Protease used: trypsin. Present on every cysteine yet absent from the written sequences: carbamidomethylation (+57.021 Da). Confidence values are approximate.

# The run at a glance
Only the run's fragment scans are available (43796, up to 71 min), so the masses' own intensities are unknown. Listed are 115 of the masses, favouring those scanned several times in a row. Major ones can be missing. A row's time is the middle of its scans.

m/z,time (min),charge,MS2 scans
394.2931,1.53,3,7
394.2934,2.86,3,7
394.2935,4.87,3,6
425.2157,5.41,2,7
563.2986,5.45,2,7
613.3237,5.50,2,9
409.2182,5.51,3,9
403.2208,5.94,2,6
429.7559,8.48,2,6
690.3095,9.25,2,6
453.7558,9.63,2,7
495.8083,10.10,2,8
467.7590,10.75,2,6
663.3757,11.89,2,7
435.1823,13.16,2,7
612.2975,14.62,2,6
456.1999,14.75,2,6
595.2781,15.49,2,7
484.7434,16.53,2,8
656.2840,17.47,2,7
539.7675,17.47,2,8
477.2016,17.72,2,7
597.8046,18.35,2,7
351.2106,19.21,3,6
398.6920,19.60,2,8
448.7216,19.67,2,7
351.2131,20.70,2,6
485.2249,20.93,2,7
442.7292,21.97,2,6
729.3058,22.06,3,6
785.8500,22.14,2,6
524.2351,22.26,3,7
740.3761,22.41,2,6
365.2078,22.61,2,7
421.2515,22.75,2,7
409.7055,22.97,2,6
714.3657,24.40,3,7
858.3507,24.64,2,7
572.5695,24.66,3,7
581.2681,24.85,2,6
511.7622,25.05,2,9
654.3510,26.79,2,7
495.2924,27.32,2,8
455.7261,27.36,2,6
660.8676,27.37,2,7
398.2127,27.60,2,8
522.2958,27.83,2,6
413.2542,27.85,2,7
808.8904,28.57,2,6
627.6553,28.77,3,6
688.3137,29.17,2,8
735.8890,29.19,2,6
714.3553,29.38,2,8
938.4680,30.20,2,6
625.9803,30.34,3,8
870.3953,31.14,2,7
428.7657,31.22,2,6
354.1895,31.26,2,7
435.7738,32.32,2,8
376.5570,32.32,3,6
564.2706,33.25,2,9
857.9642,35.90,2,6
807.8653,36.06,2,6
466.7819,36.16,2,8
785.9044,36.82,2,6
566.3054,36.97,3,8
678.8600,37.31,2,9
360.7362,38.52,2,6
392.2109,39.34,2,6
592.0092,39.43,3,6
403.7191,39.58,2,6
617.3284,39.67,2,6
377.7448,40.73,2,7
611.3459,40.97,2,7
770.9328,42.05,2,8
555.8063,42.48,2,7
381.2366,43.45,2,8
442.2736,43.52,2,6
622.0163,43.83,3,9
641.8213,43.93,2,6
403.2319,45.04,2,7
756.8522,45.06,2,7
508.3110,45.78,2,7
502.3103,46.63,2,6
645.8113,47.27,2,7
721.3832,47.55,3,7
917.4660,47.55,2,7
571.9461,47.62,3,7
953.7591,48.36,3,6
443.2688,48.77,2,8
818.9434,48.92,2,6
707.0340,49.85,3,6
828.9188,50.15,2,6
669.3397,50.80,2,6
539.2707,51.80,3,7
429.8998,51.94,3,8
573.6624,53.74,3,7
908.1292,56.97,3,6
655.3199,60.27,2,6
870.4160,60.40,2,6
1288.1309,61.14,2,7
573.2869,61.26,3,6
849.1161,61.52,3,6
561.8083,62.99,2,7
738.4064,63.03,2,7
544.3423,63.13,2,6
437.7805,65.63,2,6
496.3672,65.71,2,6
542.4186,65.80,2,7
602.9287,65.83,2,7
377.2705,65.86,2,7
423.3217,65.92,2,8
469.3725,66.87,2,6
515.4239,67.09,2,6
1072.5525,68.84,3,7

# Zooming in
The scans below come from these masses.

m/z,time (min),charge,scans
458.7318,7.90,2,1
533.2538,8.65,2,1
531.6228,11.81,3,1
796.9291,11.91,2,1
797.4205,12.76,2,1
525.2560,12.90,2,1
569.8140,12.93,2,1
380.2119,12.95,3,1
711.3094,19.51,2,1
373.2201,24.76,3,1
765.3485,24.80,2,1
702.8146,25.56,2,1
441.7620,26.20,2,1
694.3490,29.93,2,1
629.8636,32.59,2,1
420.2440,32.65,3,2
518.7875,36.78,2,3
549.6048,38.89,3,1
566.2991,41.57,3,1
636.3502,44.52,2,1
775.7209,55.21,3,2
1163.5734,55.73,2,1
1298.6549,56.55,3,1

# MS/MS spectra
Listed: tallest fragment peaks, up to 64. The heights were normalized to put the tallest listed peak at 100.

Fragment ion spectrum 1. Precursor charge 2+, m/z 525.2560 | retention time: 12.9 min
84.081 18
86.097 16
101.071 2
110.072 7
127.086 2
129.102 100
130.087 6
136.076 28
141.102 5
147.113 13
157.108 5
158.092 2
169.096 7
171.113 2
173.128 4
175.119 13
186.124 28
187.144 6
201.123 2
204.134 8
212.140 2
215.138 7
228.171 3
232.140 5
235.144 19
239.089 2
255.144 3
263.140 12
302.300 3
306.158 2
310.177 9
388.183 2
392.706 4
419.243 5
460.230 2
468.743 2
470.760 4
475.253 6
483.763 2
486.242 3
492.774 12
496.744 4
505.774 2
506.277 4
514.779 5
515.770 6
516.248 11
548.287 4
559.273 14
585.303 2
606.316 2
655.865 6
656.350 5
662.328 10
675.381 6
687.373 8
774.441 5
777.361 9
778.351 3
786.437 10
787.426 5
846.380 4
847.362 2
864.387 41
Top hit: GKSDNEIMR
Assignment confidence: 0.99
Peak assignments: 84.081 K-NH3 immonium | 86.097 L/I immonium | 157.108 y1-H2O+ | 158.092 y1-NH3+ | 169.096 b2-NH3+ | 175.119 y1+ | 186.124 b2+ | 255.144 b3-H2O+ | 306.158 y2+ | 388.183 b4+ | 419.243 y3+ | 496.744 y8++ | 516.248 precursor-H2O++ | 548.287 y4+ | 662.328 y5+ | 777.361 y6+ | 846.380 y7-H2O+ | 847.362 y7-NH3+ | 864.387 y7+

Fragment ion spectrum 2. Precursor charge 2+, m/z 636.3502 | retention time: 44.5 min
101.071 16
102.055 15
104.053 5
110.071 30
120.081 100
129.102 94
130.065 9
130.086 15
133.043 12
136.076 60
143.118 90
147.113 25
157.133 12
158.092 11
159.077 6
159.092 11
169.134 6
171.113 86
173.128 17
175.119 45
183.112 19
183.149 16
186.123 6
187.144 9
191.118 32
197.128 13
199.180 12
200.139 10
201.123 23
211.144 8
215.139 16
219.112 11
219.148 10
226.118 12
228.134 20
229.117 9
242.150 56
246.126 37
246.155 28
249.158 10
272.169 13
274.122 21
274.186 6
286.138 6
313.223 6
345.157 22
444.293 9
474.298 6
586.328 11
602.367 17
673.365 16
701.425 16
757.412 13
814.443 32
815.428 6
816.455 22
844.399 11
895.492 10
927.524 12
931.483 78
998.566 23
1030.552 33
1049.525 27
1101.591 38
Top hit: AVAVDDVQSLVR
Assignment confidence: 0.99
Peak assignments: 101.071 Q immonium | 143.118 a2+ | 158.092 y1-NH3+ | 171.113 b2+ | 175.119 y1+ | 242.150 b3+ | 274.186 y2+ | 286.138 int(AVD) | 474.298 y4+ | 602.367 y5+ | 701.425 y6+ | 816.455 y7+ | 931.483 y8+ | 1030.552 y9+ | 1101.591 y10+

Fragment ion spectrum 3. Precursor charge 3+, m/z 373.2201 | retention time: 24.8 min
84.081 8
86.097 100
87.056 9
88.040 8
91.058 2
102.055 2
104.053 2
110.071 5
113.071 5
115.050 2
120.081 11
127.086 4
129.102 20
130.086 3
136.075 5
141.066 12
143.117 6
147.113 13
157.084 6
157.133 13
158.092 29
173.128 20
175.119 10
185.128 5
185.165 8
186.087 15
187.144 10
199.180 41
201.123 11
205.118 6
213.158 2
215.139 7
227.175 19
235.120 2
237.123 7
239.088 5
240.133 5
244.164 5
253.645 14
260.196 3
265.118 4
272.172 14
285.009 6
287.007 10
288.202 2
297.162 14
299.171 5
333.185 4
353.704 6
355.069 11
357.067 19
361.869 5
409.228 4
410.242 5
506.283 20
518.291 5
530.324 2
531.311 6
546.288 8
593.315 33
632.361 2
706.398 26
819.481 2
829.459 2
Top hit: NAIIISPHPR
Assignment confidence: 0.99
Peak assignments: 86.097 L/I immonium | 87.056 a1+ | 110.071 H immonium | 157.133 int(AI-CO) | 158.092 a2+ | 173.128 int(IS-CO) | 175.119 y1+ | 185.128 int(AI) | 186.087 b2+ | 199.180 int(II-CO) | 201.123 int(IS) | 205.118 y3++ | 227.175 int(II) | 235.120 int(PH) | 253.645 y4++ | 272.172 y2+ | 297.162 y5++ | 299.171 b3+ | 353.704 y6++ | 409.228 y3+ | 410.242 y7++ | 506.283 y4+ | 593.315 y5+ | 706.398 y6+ | 819.481 y7+ | 829.459 b8-NH3+

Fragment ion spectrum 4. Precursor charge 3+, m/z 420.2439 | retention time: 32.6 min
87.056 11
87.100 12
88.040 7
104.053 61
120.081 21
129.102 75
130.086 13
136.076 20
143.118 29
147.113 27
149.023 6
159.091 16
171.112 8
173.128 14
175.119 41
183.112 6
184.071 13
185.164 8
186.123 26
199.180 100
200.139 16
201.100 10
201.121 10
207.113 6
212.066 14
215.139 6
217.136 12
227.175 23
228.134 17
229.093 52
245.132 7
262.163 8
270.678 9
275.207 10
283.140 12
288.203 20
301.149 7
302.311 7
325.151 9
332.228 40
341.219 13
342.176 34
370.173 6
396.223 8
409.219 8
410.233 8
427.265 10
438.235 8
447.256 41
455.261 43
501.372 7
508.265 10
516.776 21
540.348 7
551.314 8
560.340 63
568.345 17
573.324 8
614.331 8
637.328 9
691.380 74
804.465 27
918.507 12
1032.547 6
Top hit: LINNIMLDGKK
Assignment confidence: 0.99
Peak assignments: 87.056 N immonium | 88.040 D immonium | 104.053 M immonium | 129.102 y1-H2O+ | 130.086 y1-NH3+ | 147.113 y1+ | 186.123 int(GK) | 199.180 a2+ | 200.139 int(IN-CO) | 217.136 int(IM-CO) | 227.175 b2+ | 228.134 int(IN) | 229.093 int(NN) | 245.132 int(IM) | 275.207 y2+ | 301.149 int(DGK) | 332.228 y3+ | 341.219 b3+ | 342.176 int(INN) | 427.265 a4+ | 438.235 b4-NH3+ | 447.256 y4+ | 455.261 b4+ | 508.265 y9-NH3++ | 516.776 y9++ | 540.348 a5+ | 551.314 b5-NH3+ | 560.340 y5+ | 568.345 b5+ | 573.324 y10++ | 691.380 y6+ | 804.465 y7+ | 918.507 y8+ | 1032.547 y9+

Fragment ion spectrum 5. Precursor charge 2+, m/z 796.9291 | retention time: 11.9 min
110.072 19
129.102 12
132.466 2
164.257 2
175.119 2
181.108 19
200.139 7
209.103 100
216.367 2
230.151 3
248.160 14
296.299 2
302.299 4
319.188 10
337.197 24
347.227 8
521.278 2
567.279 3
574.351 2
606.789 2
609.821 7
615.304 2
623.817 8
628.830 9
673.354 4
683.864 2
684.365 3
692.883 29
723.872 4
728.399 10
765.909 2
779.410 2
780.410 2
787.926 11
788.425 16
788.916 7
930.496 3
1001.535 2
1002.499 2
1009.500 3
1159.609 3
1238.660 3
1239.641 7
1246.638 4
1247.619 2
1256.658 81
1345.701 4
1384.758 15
Top hit: HAKPSAANQNGGIVTK
Assignment confidence: 0.99
Peak assignments: 110.072 H immonium | 129.102 y1-H2O+ | 181.108 a2+ | 200.139 int(AK) | 209.103 b2+ | 230.151 y2-H2O+ | 248.160 y2+ | 319.188 b3-H2O+ | 337.197 b3+ | 347.227 y3+ | 521.278 b5+ | 567.279 b12++ | 574.351 y6+ | 615.304 b13-NH3++ | 623.817 b13++ | 628.830 y13++ | 673.354 b14++ | 683.864 y14-H2O++ | 684.365 y14-NH3++ | 692.883 y14++ | 723.872 b15++ | 728.399 y15++ | 787.926 precursor-H2O++ | 788.425 precursor-NH3++ | 930.496 y9+ | 1001.535 y10+ | 1159.609 y12+ | 1238.660 y13-H2O+ | 1239.641 y13-NH3+ | 1246.638 b13+ | 1256.658 y13+ | 1345.701 b14+ | 1384.758 y14+

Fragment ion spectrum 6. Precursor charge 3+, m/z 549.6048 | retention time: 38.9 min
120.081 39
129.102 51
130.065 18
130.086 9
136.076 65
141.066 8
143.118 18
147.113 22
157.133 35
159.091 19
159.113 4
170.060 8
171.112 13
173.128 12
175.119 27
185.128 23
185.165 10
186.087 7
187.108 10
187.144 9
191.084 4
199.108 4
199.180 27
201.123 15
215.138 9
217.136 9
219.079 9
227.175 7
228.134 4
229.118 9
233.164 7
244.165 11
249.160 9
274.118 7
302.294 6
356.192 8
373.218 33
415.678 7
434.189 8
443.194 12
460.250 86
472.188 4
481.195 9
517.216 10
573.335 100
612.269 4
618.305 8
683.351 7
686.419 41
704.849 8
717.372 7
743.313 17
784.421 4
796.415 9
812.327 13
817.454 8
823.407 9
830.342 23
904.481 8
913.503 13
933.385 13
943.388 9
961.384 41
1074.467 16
Top hit: none found

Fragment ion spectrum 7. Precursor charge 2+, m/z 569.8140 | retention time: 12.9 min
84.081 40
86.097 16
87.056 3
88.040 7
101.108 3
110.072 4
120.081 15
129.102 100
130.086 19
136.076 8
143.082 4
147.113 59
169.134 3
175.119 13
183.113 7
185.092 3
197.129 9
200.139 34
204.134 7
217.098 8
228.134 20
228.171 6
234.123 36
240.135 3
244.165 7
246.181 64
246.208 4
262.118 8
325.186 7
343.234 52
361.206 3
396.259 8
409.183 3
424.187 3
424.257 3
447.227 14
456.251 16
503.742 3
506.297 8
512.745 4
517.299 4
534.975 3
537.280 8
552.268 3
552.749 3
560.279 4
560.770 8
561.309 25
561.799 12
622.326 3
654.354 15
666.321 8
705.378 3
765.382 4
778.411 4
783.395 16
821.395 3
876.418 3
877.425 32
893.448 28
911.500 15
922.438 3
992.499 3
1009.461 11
Top hit: NLKEHGVDVK
Assignment confidence: 0.99
Peak assignments: 84.081 K-NH3 immonium | 86.097 L/I immonium | 87.056 a1+ | 88.040 D immonium | 101.108 K immonium | 110.072 H immonium | 129.102 y1-H2O+ | 130.086 y1-NH3+ | 147.113 y1+ | 200.139 a2+ | 228.134 b2+ | 228.171 y2-H2O+ | 246.181 y2+ | 361.206 y3+ | 409.183 int(HGVD) | 447.227 b8++ | 456.251 y8++ | 517.299 y5+ | 561.309 precursor-NH3++ | 622.326 b5+ | 654.354 y6+ | 765.382 y7-H2O+ | 778.411 b7+ | 783.395 y7+ | 876.418 b8-NH3+ | 893.448 b8+ | 911.500 y8+ | 992.499 b9+

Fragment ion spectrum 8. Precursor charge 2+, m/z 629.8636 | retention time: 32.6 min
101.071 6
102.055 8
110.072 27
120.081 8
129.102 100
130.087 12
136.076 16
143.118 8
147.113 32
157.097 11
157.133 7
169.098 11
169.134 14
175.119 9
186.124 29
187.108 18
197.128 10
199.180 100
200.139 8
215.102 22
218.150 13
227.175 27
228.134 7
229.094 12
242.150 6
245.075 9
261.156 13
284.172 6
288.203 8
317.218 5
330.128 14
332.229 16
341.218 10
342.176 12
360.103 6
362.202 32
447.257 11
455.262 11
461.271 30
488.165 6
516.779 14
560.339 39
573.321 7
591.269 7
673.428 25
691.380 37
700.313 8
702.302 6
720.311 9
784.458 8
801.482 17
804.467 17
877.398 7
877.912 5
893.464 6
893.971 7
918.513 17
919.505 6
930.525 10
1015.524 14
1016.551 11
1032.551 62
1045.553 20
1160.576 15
The same neutral mass as scan 4, at another charge and at about the same time. Recurring here: that scan's y4+, y5+, y6+, y7+, y8+, y9+, y9++ and y10++.
Top hit: LINNIMLDGKK
Assignment confidence: 0.99
Peak assignments: 129.102 y1-H2O+ | 130.087 y1-NH3+ | 147.113 y1+ | 199.180 a2+ | 227.175 b2+ | 332.229 y3+ | 341.218 b3+ | 342.176 int(INN) | 447.257 y4+ | 455.262 b4+ | 516.779 y9++ | 560.339 y5+ | 573.321 y10++ | 691.380 y6+ | 804.467 y7+ | 918.513 y8+ | 1015.524 y9-NH3+ | 1032.551 y9+

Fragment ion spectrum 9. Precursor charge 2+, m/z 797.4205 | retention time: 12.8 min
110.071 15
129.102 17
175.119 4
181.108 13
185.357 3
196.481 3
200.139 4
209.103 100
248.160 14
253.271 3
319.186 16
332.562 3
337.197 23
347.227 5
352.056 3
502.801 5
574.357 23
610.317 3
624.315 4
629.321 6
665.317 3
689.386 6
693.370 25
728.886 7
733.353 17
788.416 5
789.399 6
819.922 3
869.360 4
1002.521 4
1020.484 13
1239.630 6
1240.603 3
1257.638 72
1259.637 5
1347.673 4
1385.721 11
Relative to scan 5, the neutral mass is about 0.98 Da heavier. Shared peaks include that scan's b2+, b3+, y2+, y3+ and y6+. Shifted by that mass, divided by the ion's charge: that scan's b13++ to 624.315, y10+ to 1002.521, y13+ to 1257.638, y13++ to 629.321, y14+ to 1385.721.
Top hit: HAKPSAANQN[Deamidated]GGIVTK
Assignment confidence: 0.99
Peak assignments: 110.071 H immonium | 129.102 y1-H2O+ | 181.108 a2+ | 200.139 int(AK) | 209.103 b2+ | 248.160 y2+ | 319.186 b3-H2O+ | 337.197 b3+ | 347.227 y3+ | 574.357 y6+ | 624.315 b13++ | 629.321 y13++ | 689.386 y7+ | 693.370 y14++ | 728.886 y15++ | 788.416 precursor-H2O++ | 1002.521 y10+ | 1020.484 b10+ | 1239.630 y13-H2O+ | 1240.603 y13-NH3+ | 1257.638 y13+ | 1385.721 y14+

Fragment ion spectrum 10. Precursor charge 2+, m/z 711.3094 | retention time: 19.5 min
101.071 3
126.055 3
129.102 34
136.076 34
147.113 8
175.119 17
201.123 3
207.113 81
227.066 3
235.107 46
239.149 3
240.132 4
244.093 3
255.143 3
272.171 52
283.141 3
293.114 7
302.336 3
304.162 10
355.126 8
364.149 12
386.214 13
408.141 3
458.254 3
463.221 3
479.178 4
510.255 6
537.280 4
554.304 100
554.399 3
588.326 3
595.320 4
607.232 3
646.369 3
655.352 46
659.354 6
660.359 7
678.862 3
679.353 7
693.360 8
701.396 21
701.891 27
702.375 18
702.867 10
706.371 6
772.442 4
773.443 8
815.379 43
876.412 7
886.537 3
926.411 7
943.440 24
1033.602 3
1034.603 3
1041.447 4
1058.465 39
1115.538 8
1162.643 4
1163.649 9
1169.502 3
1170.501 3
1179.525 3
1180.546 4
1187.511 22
Top hit: AYEDQCTPANPR
Assignment confidence: 0.99
Peak assignments: 101.071 Q immonium | 136.076 Y immonium | 175.119 y1+ | 207.113 a2+ | 235.107 b2+ | 244.093 int(DQ) | 255.143 y2-NH3+ | 272.171 y2+ | 283.141 int(PAN) | 293.114 int(YE) | 364.149 b3+ | 386.214 y3+ | 408.141 int(YED) | 463.221 y8-H2O++ | 479.178 b4+ | 537.280 y5-NH3+ | 554.304 y5+ | 607.232 b5+ | 655.352 y6+ | 815.379 y7+ | 926.411 y8-NH3+ | 943.440 y8+ | 1041.447 y9-NH3+ | 1058.465 y9+ | 1169.502 y10-H2O+ | 1170.501 y10-H2O+ isotope | 1187.511 y10+

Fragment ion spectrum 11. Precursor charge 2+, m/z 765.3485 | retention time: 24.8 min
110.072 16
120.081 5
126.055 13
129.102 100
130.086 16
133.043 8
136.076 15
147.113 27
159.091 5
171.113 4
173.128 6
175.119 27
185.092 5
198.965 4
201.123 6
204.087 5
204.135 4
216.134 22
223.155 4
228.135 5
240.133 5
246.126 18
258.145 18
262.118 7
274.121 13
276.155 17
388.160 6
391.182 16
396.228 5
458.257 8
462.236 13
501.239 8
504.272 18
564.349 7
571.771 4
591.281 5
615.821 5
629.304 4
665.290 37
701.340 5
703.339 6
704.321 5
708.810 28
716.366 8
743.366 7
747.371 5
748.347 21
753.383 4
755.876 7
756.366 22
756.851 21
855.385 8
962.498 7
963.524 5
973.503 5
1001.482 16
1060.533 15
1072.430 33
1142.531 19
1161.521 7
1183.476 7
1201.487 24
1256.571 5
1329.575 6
Top hit: LSKEGCTYEWEK
Assignment confidence: 0.99
Peak assignments: 129.102 y1-H2O+ | 130.086 y1-NH3+ | 133.043 C(cam) immonium | 136.076 Y immonium | 147.113 y1+ | 159.091 W immonium | 173.128 a2+ | 201.123 b2+ | 258.145 y2-H2O+ | 276.155 y2+ | 458.257 b4+ | 462.236 y3+ | 591.281 y4+ | 665.290 y10++ | 708.810 y11++ | 756.851 precursor-NH3++ | 855.385 y6+ | 1072.430 y8+ | 1183.476 y9-H2O+ | 1201.487 y9+ | 1329.575 y10+

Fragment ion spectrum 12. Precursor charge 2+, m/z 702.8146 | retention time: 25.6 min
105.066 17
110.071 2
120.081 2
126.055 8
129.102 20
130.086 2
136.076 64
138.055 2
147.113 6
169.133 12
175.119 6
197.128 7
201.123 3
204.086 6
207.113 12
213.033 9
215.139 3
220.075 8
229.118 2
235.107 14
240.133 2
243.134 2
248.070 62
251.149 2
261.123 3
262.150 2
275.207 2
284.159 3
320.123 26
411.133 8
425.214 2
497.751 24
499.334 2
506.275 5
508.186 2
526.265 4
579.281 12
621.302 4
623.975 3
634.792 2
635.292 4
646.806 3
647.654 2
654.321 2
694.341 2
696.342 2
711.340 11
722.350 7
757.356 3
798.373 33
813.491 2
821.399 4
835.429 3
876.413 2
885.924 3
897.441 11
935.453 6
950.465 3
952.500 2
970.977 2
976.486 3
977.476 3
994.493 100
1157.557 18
Top hit: SCYPVSGQTYSR
Assignment confidence: 0.99
Peak assignments: 136.076 Y immonium | 169.133 int(PV-CO) | 175.119 y1+ | 197.128 int(PV) | 220.075 a2+ | 248.070 b2+ | 261.123 int(YP) | 262.150 y2+ | 284.159 int(PVS) | 411.133 b3+ | 425.214 y3+ | 497.751 y9++ | 508.186 b4+ | 526.265 y4+ | 579.281 y10++ | 654.321 y5+ | 711.340 y6+ | 798.373 y7+ | 897.441 y8+ | 976.486 y9-H2O+ | 977.476 y9-NH3+ | 994.493 y9+ | 1157.557 y10+

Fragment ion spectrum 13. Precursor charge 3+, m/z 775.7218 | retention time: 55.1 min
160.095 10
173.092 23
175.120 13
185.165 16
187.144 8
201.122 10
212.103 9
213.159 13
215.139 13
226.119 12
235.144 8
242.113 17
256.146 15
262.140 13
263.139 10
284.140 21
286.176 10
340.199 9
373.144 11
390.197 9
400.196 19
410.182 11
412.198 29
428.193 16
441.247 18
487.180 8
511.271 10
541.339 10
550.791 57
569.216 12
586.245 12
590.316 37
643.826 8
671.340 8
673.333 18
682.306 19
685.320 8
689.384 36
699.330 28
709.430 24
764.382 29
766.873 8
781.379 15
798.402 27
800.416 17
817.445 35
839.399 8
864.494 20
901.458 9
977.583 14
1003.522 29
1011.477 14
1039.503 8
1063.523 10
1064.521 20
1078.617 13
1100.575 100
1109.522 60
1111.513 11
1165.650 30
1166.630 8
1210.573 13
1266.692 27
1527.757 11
Top hit: IVNGEDAVPGSWPWQVSLQDK
Assignment confidence: 0.99
Peak assignments: 185.165 a2+ | 201.122 int(SL) | 213.159 b2+ | 242.113 int(PGS) | 256.146 int(WP-CO) | 262.140 y2+ | 284.140 int(WP) | 390.197 y3+ | 412.198 int(PWQ) | 428.193 int(PGSW) | 550.791 y9++ | 590.316 y5+ | 643.826 y10++ | 671.340 a7+ | 682.306 b7-NH3+ | 689.384 y6+ | 699.330 b7+ | 764.382 y13++ | 781.379 b8-NH3+ | 798.402 b8+ | 800.416 y7-NH3+ | 817.445 y7+ | 1003.522 y8+ | 1039.503 b11+ | 1100.575 y9+ | 1527.757 y13+

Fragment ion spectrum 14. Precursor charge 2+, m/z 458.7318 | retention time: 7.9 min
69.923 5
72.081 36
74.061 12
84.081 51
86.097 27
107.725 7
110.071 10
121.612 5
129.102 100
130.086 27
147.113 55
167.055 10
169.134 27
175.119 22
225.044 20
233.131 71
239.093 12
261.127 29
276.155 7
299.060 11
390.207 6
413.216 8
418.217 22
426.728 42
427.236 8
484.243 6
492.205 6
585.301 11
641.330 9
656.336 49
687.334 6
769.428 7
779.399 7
Top hit: M[Oxidation]LATAHEK
Assignment confidence: 0.98
Peak assignments: 74.061 T immonium | 84.081 K-NH3 immonium | 86.097 L/I immonium | 110.071 H immonium | 129.102 y1-H2O+ | 130.086 y1-NH3+ | 147.113 y1+ | 233.131 a2+ | 261.127 b2+ | 276.155 y2+ | 413.216 y3+ | 585.301 y5+ | 656.336 y6+ | 769.428 y7+

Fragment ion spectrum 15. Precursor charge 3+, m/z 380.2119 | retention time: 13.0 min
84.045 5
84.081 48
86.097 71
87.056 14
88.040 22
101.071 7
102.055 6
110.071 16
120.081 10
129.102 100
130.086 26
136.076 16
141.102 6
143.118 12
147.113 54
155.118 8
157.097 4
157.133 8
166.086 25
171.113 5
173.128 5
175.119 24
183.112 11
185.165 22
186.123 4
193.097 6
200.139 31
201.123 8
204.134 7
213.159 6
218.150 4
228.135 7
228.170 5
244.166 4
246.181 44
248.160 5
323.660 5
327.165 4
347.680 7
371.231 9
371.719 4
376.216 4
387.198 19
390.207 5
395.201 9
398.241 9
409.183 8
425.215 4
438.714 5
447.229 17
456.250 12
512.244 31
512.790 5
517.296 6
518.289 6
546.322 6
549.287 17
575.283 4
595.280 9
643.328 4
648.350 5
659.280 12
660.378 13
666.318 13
The same neutral mass as scan 7, at another charge and at about the same time. The peaks in common include that scan's b2+, b8++, y1+, y2+, y5+ and y8++.
Top hit: NLKEHGVDVK
Assignment confidence: 0.98
Peak assignments: 84.045 E-H2O immonium | 84.081 K-NH3 immonium | 86.097 L/I immonium | 87.056 a1+ | 88.040 D immonium | 102.055 E immonium | 110.071 H immonium | 129.102 y1-H2O+ | 130.086 y1-NH3+ | 147.113 y1+ | 200.139 a2+ | 228.135 b2+ | 228.170 y2-H2O+ | 246.181 y2+ | 371.231 int(LKE) | 395.201 int(KEH) | 409.183 int(HGVD) | 438.714 b8-NH3++ | 447.229 b8++ | 456.250 y8++ | 512.790 y9++ | 517.296 y5+

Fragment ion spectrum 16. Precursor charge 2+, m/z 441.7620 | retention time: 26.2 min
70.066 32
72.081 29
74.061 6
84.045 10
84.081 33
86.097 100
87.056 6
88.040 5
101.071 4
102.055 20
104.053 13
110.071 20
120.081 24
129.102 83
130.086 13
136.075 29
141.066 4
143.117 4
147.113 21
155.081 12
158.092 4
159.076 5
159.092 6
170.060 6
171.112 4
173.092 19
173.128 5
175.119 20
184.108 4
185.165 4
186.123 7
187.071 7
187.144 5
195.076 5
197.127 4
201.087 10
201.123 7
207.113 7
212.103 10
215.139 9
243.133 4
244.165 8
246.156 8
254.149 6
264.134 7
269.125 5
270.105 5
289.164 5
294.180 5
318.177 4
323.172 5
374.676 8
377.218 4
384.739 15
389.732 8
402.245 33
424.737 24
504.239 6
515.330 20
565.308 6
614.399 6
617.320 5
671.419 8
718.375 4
Top hit: NPGVIGAVR
Assignment confidence: 0.99
Peak assignments: 70.066 P immonium | 72.081 V immonium | 86.097 L/I immonium | 87.056 a1+ | 158.092 y1-NH3+ | 175.119 y1+ | 184.108 a2+ | 195.076 b2-NH3+ | 212.103 b2+ | 254.149 int(PGV) | 269.125 b3+ | 384.739 y8++ | 402.245 y4+ | 515.330 y5+ | 614.399 y6+ | 671.419 y7+

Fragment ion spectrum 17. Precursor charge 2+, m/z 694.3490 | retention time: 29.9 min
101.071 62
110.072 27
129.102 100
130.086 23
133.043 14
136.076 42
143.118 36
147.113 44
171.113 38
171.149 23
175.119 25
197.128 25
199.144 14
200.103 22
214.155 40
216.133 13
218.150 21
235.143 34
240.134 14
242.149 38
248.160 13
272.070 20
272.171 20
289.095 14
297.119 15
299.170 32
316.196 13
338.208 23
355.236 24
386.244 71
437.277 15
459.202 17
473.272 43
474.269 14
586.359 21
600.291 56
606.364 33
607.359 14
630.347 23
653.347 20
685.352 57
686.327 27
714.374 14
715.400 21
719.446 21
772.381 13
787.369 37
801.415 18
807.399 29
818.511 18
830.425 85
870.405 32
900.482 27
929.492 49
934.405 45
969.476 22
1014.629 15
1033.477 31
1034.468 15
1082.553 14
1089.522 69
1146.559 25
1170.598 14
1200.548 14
Top hit: VAQCVDELSPAAK
Assignment confidence: 0.99
Peak assignments: 101.071 Q immonium | 129.102 y1-H2O+ | 130.086 y1-NH3+ | 133.043 C(cam) immonium | 143.118 a2+ | 147.113 y1+ | 171.113 b2+ | 218.150 y2+ | 240.134 int(PAA) | 299.170 b3+ | 386.244 y4+ | 459.202 b4+ | 473.272 y5+ | 586.359 y6+ | 600.291 y11-H2O++ | 715.400 y7+ | 830.425 y8+ | 929.492 y9+ | 1089.522 y10+ | 1200.548 y11-NH3+

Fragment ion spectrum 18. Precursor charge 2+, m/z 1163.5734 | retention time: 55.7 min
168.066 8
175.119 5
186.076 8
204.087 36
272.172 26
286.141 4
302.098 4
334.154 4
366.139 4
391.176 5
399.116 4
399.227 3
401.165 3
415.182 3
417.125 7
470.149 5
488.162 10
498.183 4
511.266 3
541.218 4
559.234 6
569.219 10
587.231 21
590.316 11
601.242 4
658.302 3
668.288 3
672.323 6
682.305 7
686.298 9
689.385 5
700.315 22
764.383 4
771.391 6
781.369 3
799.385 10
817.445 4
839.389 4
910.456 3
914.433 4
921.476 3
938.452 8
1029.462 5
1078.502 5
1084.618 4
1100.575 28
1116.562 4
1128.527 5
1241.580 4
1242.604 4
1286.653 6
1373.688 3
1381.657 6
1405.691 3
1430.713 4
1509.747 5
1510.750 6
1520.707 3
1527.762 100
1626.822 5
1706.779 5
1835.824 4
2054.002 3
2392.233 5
Against scan 13, the neutral mass is about 0.99 Da heavier. Recurring here: scan 13's y5+, y6+, y7+, y9+, y13+ and y13++. Moved by the same mass: scan 13's b7+ to 700.315, b8+ to 799.385.
Top hit: IVN[Deamidated]GEDAVPGSWPWQVSLQDK
Assignment confidence: 0.80
Peak assignments: 286.141 int(DAV) | 302.098 int(N[Deamidated]GE) | 401.165 int(VN[Deamidated]GE) | 415.182 int(EDAV) | 417.125 int(N[Deamidated]GED) | 511.266 int(PWQV) | 590.316 y5+ | 672.323 a7+ | 682.305 b7-H2O+ | 689.385 y6+ | 700.315 b7+ | 764.383 y13++ | 771.391 a8+ | 781.369 b8-H2O+ | 799.385 b8+ | 817.445 y7+ | 1100.575 y9+ | 1286.653 y10+ | 1373.688 y11+ | 1430.713 y12+ | 1509.747 y13-H2O+ | 1510.750 y13-NH3+ | 1527.762 y13+ | 1626.822 y14+

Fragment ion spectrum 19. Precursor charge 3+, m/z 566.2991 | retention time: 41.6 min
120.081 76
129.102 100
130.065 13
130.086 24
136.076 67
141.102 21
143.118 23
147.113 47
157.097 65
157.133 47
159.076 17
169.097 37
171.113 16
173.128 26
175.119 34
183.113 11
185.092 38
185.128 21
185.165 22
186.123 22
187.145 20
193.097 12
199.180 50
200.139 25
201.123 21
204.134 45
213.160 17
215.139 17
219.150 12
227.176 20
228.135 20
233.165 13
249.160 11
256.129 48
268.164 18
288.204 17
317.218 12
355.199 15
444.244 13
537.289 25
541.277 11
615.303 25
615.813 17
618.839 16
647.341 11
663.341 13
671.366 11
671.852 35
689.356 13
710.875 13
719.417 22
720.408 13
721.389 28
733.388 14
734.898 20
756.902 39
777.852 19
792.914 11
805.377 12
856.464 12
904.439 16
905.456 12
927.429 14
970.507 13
Top hit: SPAVLMQNHGPFTIGK
Assignment confidence: 0.99
Peak assignments: 120.081 F immonium | 129.102 y1-H2O+ | 130.086 y1-NH3+ | 147.113 y1+ | 157.097 a2+ | 185.092 b2+ | 186.123 y2-H2O+ | 201.123 y4-NH3++ | 204.134 y2+ | 228.135 a3+ | 256.129 b3+ | 268.164 int(PAV) | 317.218 y3+ | 355.199 b4+ | 537.289 y15+++ | 541.277 y10-NH3++ | 615.303 y11++ | 663.341 y12-NH3++ | 671.852 y12++ | 719.417 y7+ | 721.389 y13++ | 756.902 y14++ | 856.464 y8+ | 970.507 y9+

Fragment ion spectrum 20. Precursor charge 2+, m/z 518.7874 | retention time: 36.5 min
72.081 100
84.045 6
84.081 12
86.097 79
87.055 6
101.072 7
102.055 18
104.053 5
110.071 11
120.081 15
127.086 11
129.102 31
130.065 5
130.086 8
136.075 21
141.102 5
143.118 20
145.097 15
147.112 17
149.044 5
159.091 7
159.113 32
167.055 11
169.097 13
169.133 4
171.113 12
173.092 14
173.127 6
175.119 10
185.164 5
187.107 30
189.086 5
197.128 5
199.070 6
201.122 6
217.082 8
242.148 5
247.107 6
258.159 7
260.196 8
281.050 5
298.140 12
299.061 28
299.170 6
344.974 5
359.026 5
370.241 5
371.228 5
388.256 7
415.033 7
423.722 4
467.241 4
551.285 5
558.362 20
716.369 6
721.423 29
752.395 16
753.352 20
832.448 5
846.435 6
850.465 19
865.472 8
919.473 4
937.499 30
Top hit: VSEYGLQLK
Assignment confidence: 0.99
Peak assignments: 72.081 V immonium | 84.045 E-H2O immonium | 84.081 K-NH3 immonium | 86.097 L/I immonium | 101.072 Q immonium | 102.055 E immonium | 129.102 y1-H2O+ | 130.086 y1-NH3+ | 136.075 Y immonium | 143.118 int(GL-CO) | 147.112 y1+ | 159.113 a2+ | 169.097 b2-H2O+ | 171.113 int(GL) | 187.107 b2+ | 189.086 int(SE-CO) | 199.070 int(SE-H2O) | 217.082 int(SE) | 242.148 int(LQ) | 260.196 y2+ | 298.140 b3-H2O+ | 299.170 int(GLQ) | 371.228 y3-NH3+ | 388.256 y3+ | 558.362 y5+ | 721.423 y6+ | 832.448 y7-H2O+ | 850.465 y7+ | 937.499 y8+

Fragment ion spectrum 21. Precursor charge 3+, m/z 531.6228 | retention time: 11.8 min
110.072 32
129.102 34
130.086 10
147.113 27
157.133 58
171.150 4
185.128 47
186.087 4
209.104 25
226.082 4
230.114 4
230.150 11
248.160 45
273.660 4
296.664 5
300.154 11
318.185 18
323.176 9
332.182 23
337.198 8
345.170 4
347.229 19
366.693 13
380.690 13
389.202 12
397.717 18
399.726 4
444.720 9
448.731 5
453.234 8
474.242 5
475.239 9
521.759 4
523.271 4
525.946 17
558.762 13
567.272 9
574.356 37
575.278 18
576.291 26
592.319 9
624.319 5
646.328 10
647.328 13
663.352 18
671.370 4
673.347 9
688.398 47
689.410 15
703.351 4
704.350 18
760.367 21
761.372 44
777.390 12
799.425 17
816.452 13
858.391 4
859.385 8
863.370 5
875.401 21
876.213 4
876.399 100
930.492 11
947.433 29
Same neutral mass as scan 5, at another charge and at about the same time. Shared peaks include scan 5's b2+, b3+, b12++, b14++, y2+, y3+, y6+ and y9+.
Top hit: HAKPSAANQNGGIVTK
Assignment confidence: 0.99
Peak assignments: 110.072 H immonium | 129.102 y1-H2O+ | 130.086 y1-NH3+ | 147.113 y1+ | 186.087 int(AN) | 209.104 b2+ | 230.114 int(SAA) | 230.150 y2-H2O+ | 248.160 y2+ | 296.664 b6++ | 323.176 b7-H2O++ | 332.182 b7++ | 337.198 b3+ | 347.229 y3+ | 380.690 b8-NH3++ | 389.202 b8++ | 399.726 y8-H2O++ | 444.720 b9-NH3++ | 453.234 b9++ | 525.946 precursor-NH3+++ | 558.762 b12-NH3++ | 567.272 b12++ | 574.356 y6+ | 592.319 b6+ | 646.328 b7-NH3+ | 663.352 b7+ | 671.370 y7-NH3+ | 673.347 b14++ | 688.398 y7+ | 760.367 b8-NH3+ | 777.390 b8+ | 799.425 y8-NH3+ | 816.452 y8+ | 930.492 y9+
Likely co-fragmented peptide: LADGGATNQGR, charge 2, m/z 530.26; its peaks: 185.128 b2+ | 300.154 b3+ | 474.242 y4+ | 703.351 y7+ | 875.401 y9+

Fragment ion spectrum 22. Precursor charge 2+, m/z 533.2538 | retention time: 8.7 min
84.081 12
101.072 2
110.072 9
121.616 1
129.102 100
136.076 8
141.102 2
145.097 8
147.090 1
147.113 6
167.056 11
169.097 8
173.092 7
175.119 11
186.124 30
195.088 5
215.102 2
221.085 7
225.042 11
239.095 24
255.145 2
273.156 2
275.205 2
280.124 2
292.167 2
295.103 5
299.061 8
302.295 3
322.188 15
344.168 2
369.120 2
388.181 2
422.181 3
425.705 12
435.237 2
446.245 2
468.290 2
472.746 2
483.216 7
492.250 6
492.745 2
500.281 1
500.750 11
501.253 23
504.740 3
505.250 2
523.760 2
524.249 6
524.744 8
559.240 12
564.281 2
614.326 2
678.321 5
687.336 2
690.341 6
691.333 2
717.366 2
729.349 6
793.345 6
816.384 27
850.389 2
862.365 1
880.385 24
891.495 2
Against scan 1, this peptide measures about 16.00 Da heavier. The peaks in common include that scan's b2+, b4+ and y1+. Shifted by that mass: that scan's y3+ to 435.237, y4+ to 564.281, y5+ to 678.321, y6+ to 793.345, y7+ to 880.385.
Top hit: GKSDNEIM[Oxidation]R
Assignment confidence: 0.99
Peak assignments: 84.081 K-NH3 immonium | 169.097 b2-NH3+ | 175.119 y1+ | 186.124 b2+ | 255.145 b3-H2O+ | 273.156 b3+ | 388.181 b4+ | 435.237 y3+ | 472.746 y8-CH4SO++ | 500.281 y4-CH4SO+ | 501.253 precursor-CH4SO++ | 504.740 y8++ | 524.249 precursor-H2O++ | 524.744 precursor-NH3++ | 564.281 y4+ | 614.326 y5-CH4SO+ | 678.321 y5+ | 729.349 y6-CH4SO+ | 793.345 y6+ | 816.384 y7-CH4SO+ | 862.365 y7-H2O+ | 880.385 y7+

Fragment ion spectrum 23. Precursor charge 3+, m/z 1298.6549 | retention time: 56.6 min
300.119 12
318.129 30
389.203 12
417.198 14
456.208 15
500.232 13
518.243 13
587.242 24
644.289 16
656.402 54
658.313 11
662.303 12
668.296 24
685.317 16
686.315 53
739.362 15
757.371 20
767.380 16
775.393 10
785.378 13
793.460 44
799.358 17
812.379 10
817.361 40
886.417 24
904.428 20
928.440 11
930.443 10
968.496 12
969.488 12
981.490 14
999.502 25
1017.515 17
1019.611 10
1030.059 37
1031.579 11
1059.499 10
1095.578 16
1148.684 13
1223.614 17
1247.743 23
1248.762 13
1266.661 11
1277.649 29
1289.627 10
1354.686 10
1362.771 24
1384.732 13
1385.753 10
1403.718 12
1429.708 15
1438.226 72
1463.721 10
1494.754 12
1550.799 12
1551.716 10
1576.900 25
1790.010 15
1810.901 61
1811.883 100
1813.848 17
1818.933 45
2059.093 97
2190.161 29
Top hit: TTDVTGSIELPAGTEMVMPGDNVTIDVELIHPIAVEK at M+2
Assignment confidence: 0.90
Peak assignments: 300.119 b3-H2O+ | 318.129 b3+ | 389.203 a4+ | 417.198 b4+ | 456.208 int(PAGTE) | 500.232 b5-H2O+ | 518.243 b5+ | 644.289 b7-H2O+ | 656.402 y6+ | 662.303 b7+ | 757.371 b8-H2O+ | 775.393 b8+ | 793.460 y7+ | 886.417 b9-H2O+ | 904.428 b9+ | 999.502 b10-H2O+ | 1017.515 b10+ | 1019.611 y9+ | 1030.059 y19++ | 1095.578 y20++ | 1148.684 y10+ | 1247.743 y11+ | 1266.661 y23-NH3++ | 1362.771 y12+ | 1429.708 y27-NH3++ | 1438.226 y27++ | 1494.754 y28++ | 1550.799 y29-NH3++ | 1576.900 y14+ | 1790.010 y16+ | 2059.093 y19+ | 2190.161 y20+

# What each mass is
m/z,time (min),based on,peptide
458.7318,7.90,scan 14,M[Oxidation]LATAHEK
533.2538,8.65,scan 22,GKSDNEIM[Oxidation]R
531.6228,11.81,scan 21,HAKPSAANQNGGIVTK
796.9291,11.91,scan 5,HAKPSAANQNGGIVTK
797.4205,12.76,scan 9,HAKPSAANQN[Deamidated]GGIVTK
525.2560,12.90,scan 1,GKSDNEIMR
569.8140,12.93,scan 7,NLKEHGVDVK
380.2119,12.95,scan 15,NLKEHGVDVK
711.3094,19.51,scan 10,AYEDQCTPANPR
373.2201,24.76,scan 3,NAIIISPHPR
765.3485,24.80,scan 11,LSKEGCTYEWEK
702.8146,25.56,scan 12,SCYPVSGQTYSR
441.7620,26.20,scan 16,NPGVIGAVR
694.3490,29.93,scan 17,VAQCVDELSPAAK
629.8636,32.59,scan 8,LINNIMLDGKK
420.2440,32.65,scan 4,LINNIMLDGKK
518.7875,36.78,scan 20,VSEYGLQLK
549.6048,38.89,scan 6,not assigned
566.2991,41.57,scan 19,SPAVLMQNHGPFTIGK
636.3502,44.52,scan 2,AVAVDDVQSLVR
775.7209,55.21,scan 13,IVNGEDAVPGSWPWQVSLQDK
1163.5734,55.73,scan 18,IVN[Deamidated]GEDAVPGSWPWQVSLQDK (uncertain)
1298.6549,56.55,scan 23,TTDVTGSIELPAGTEMVMPGDNVTIDVELIHPIAVEK at M+2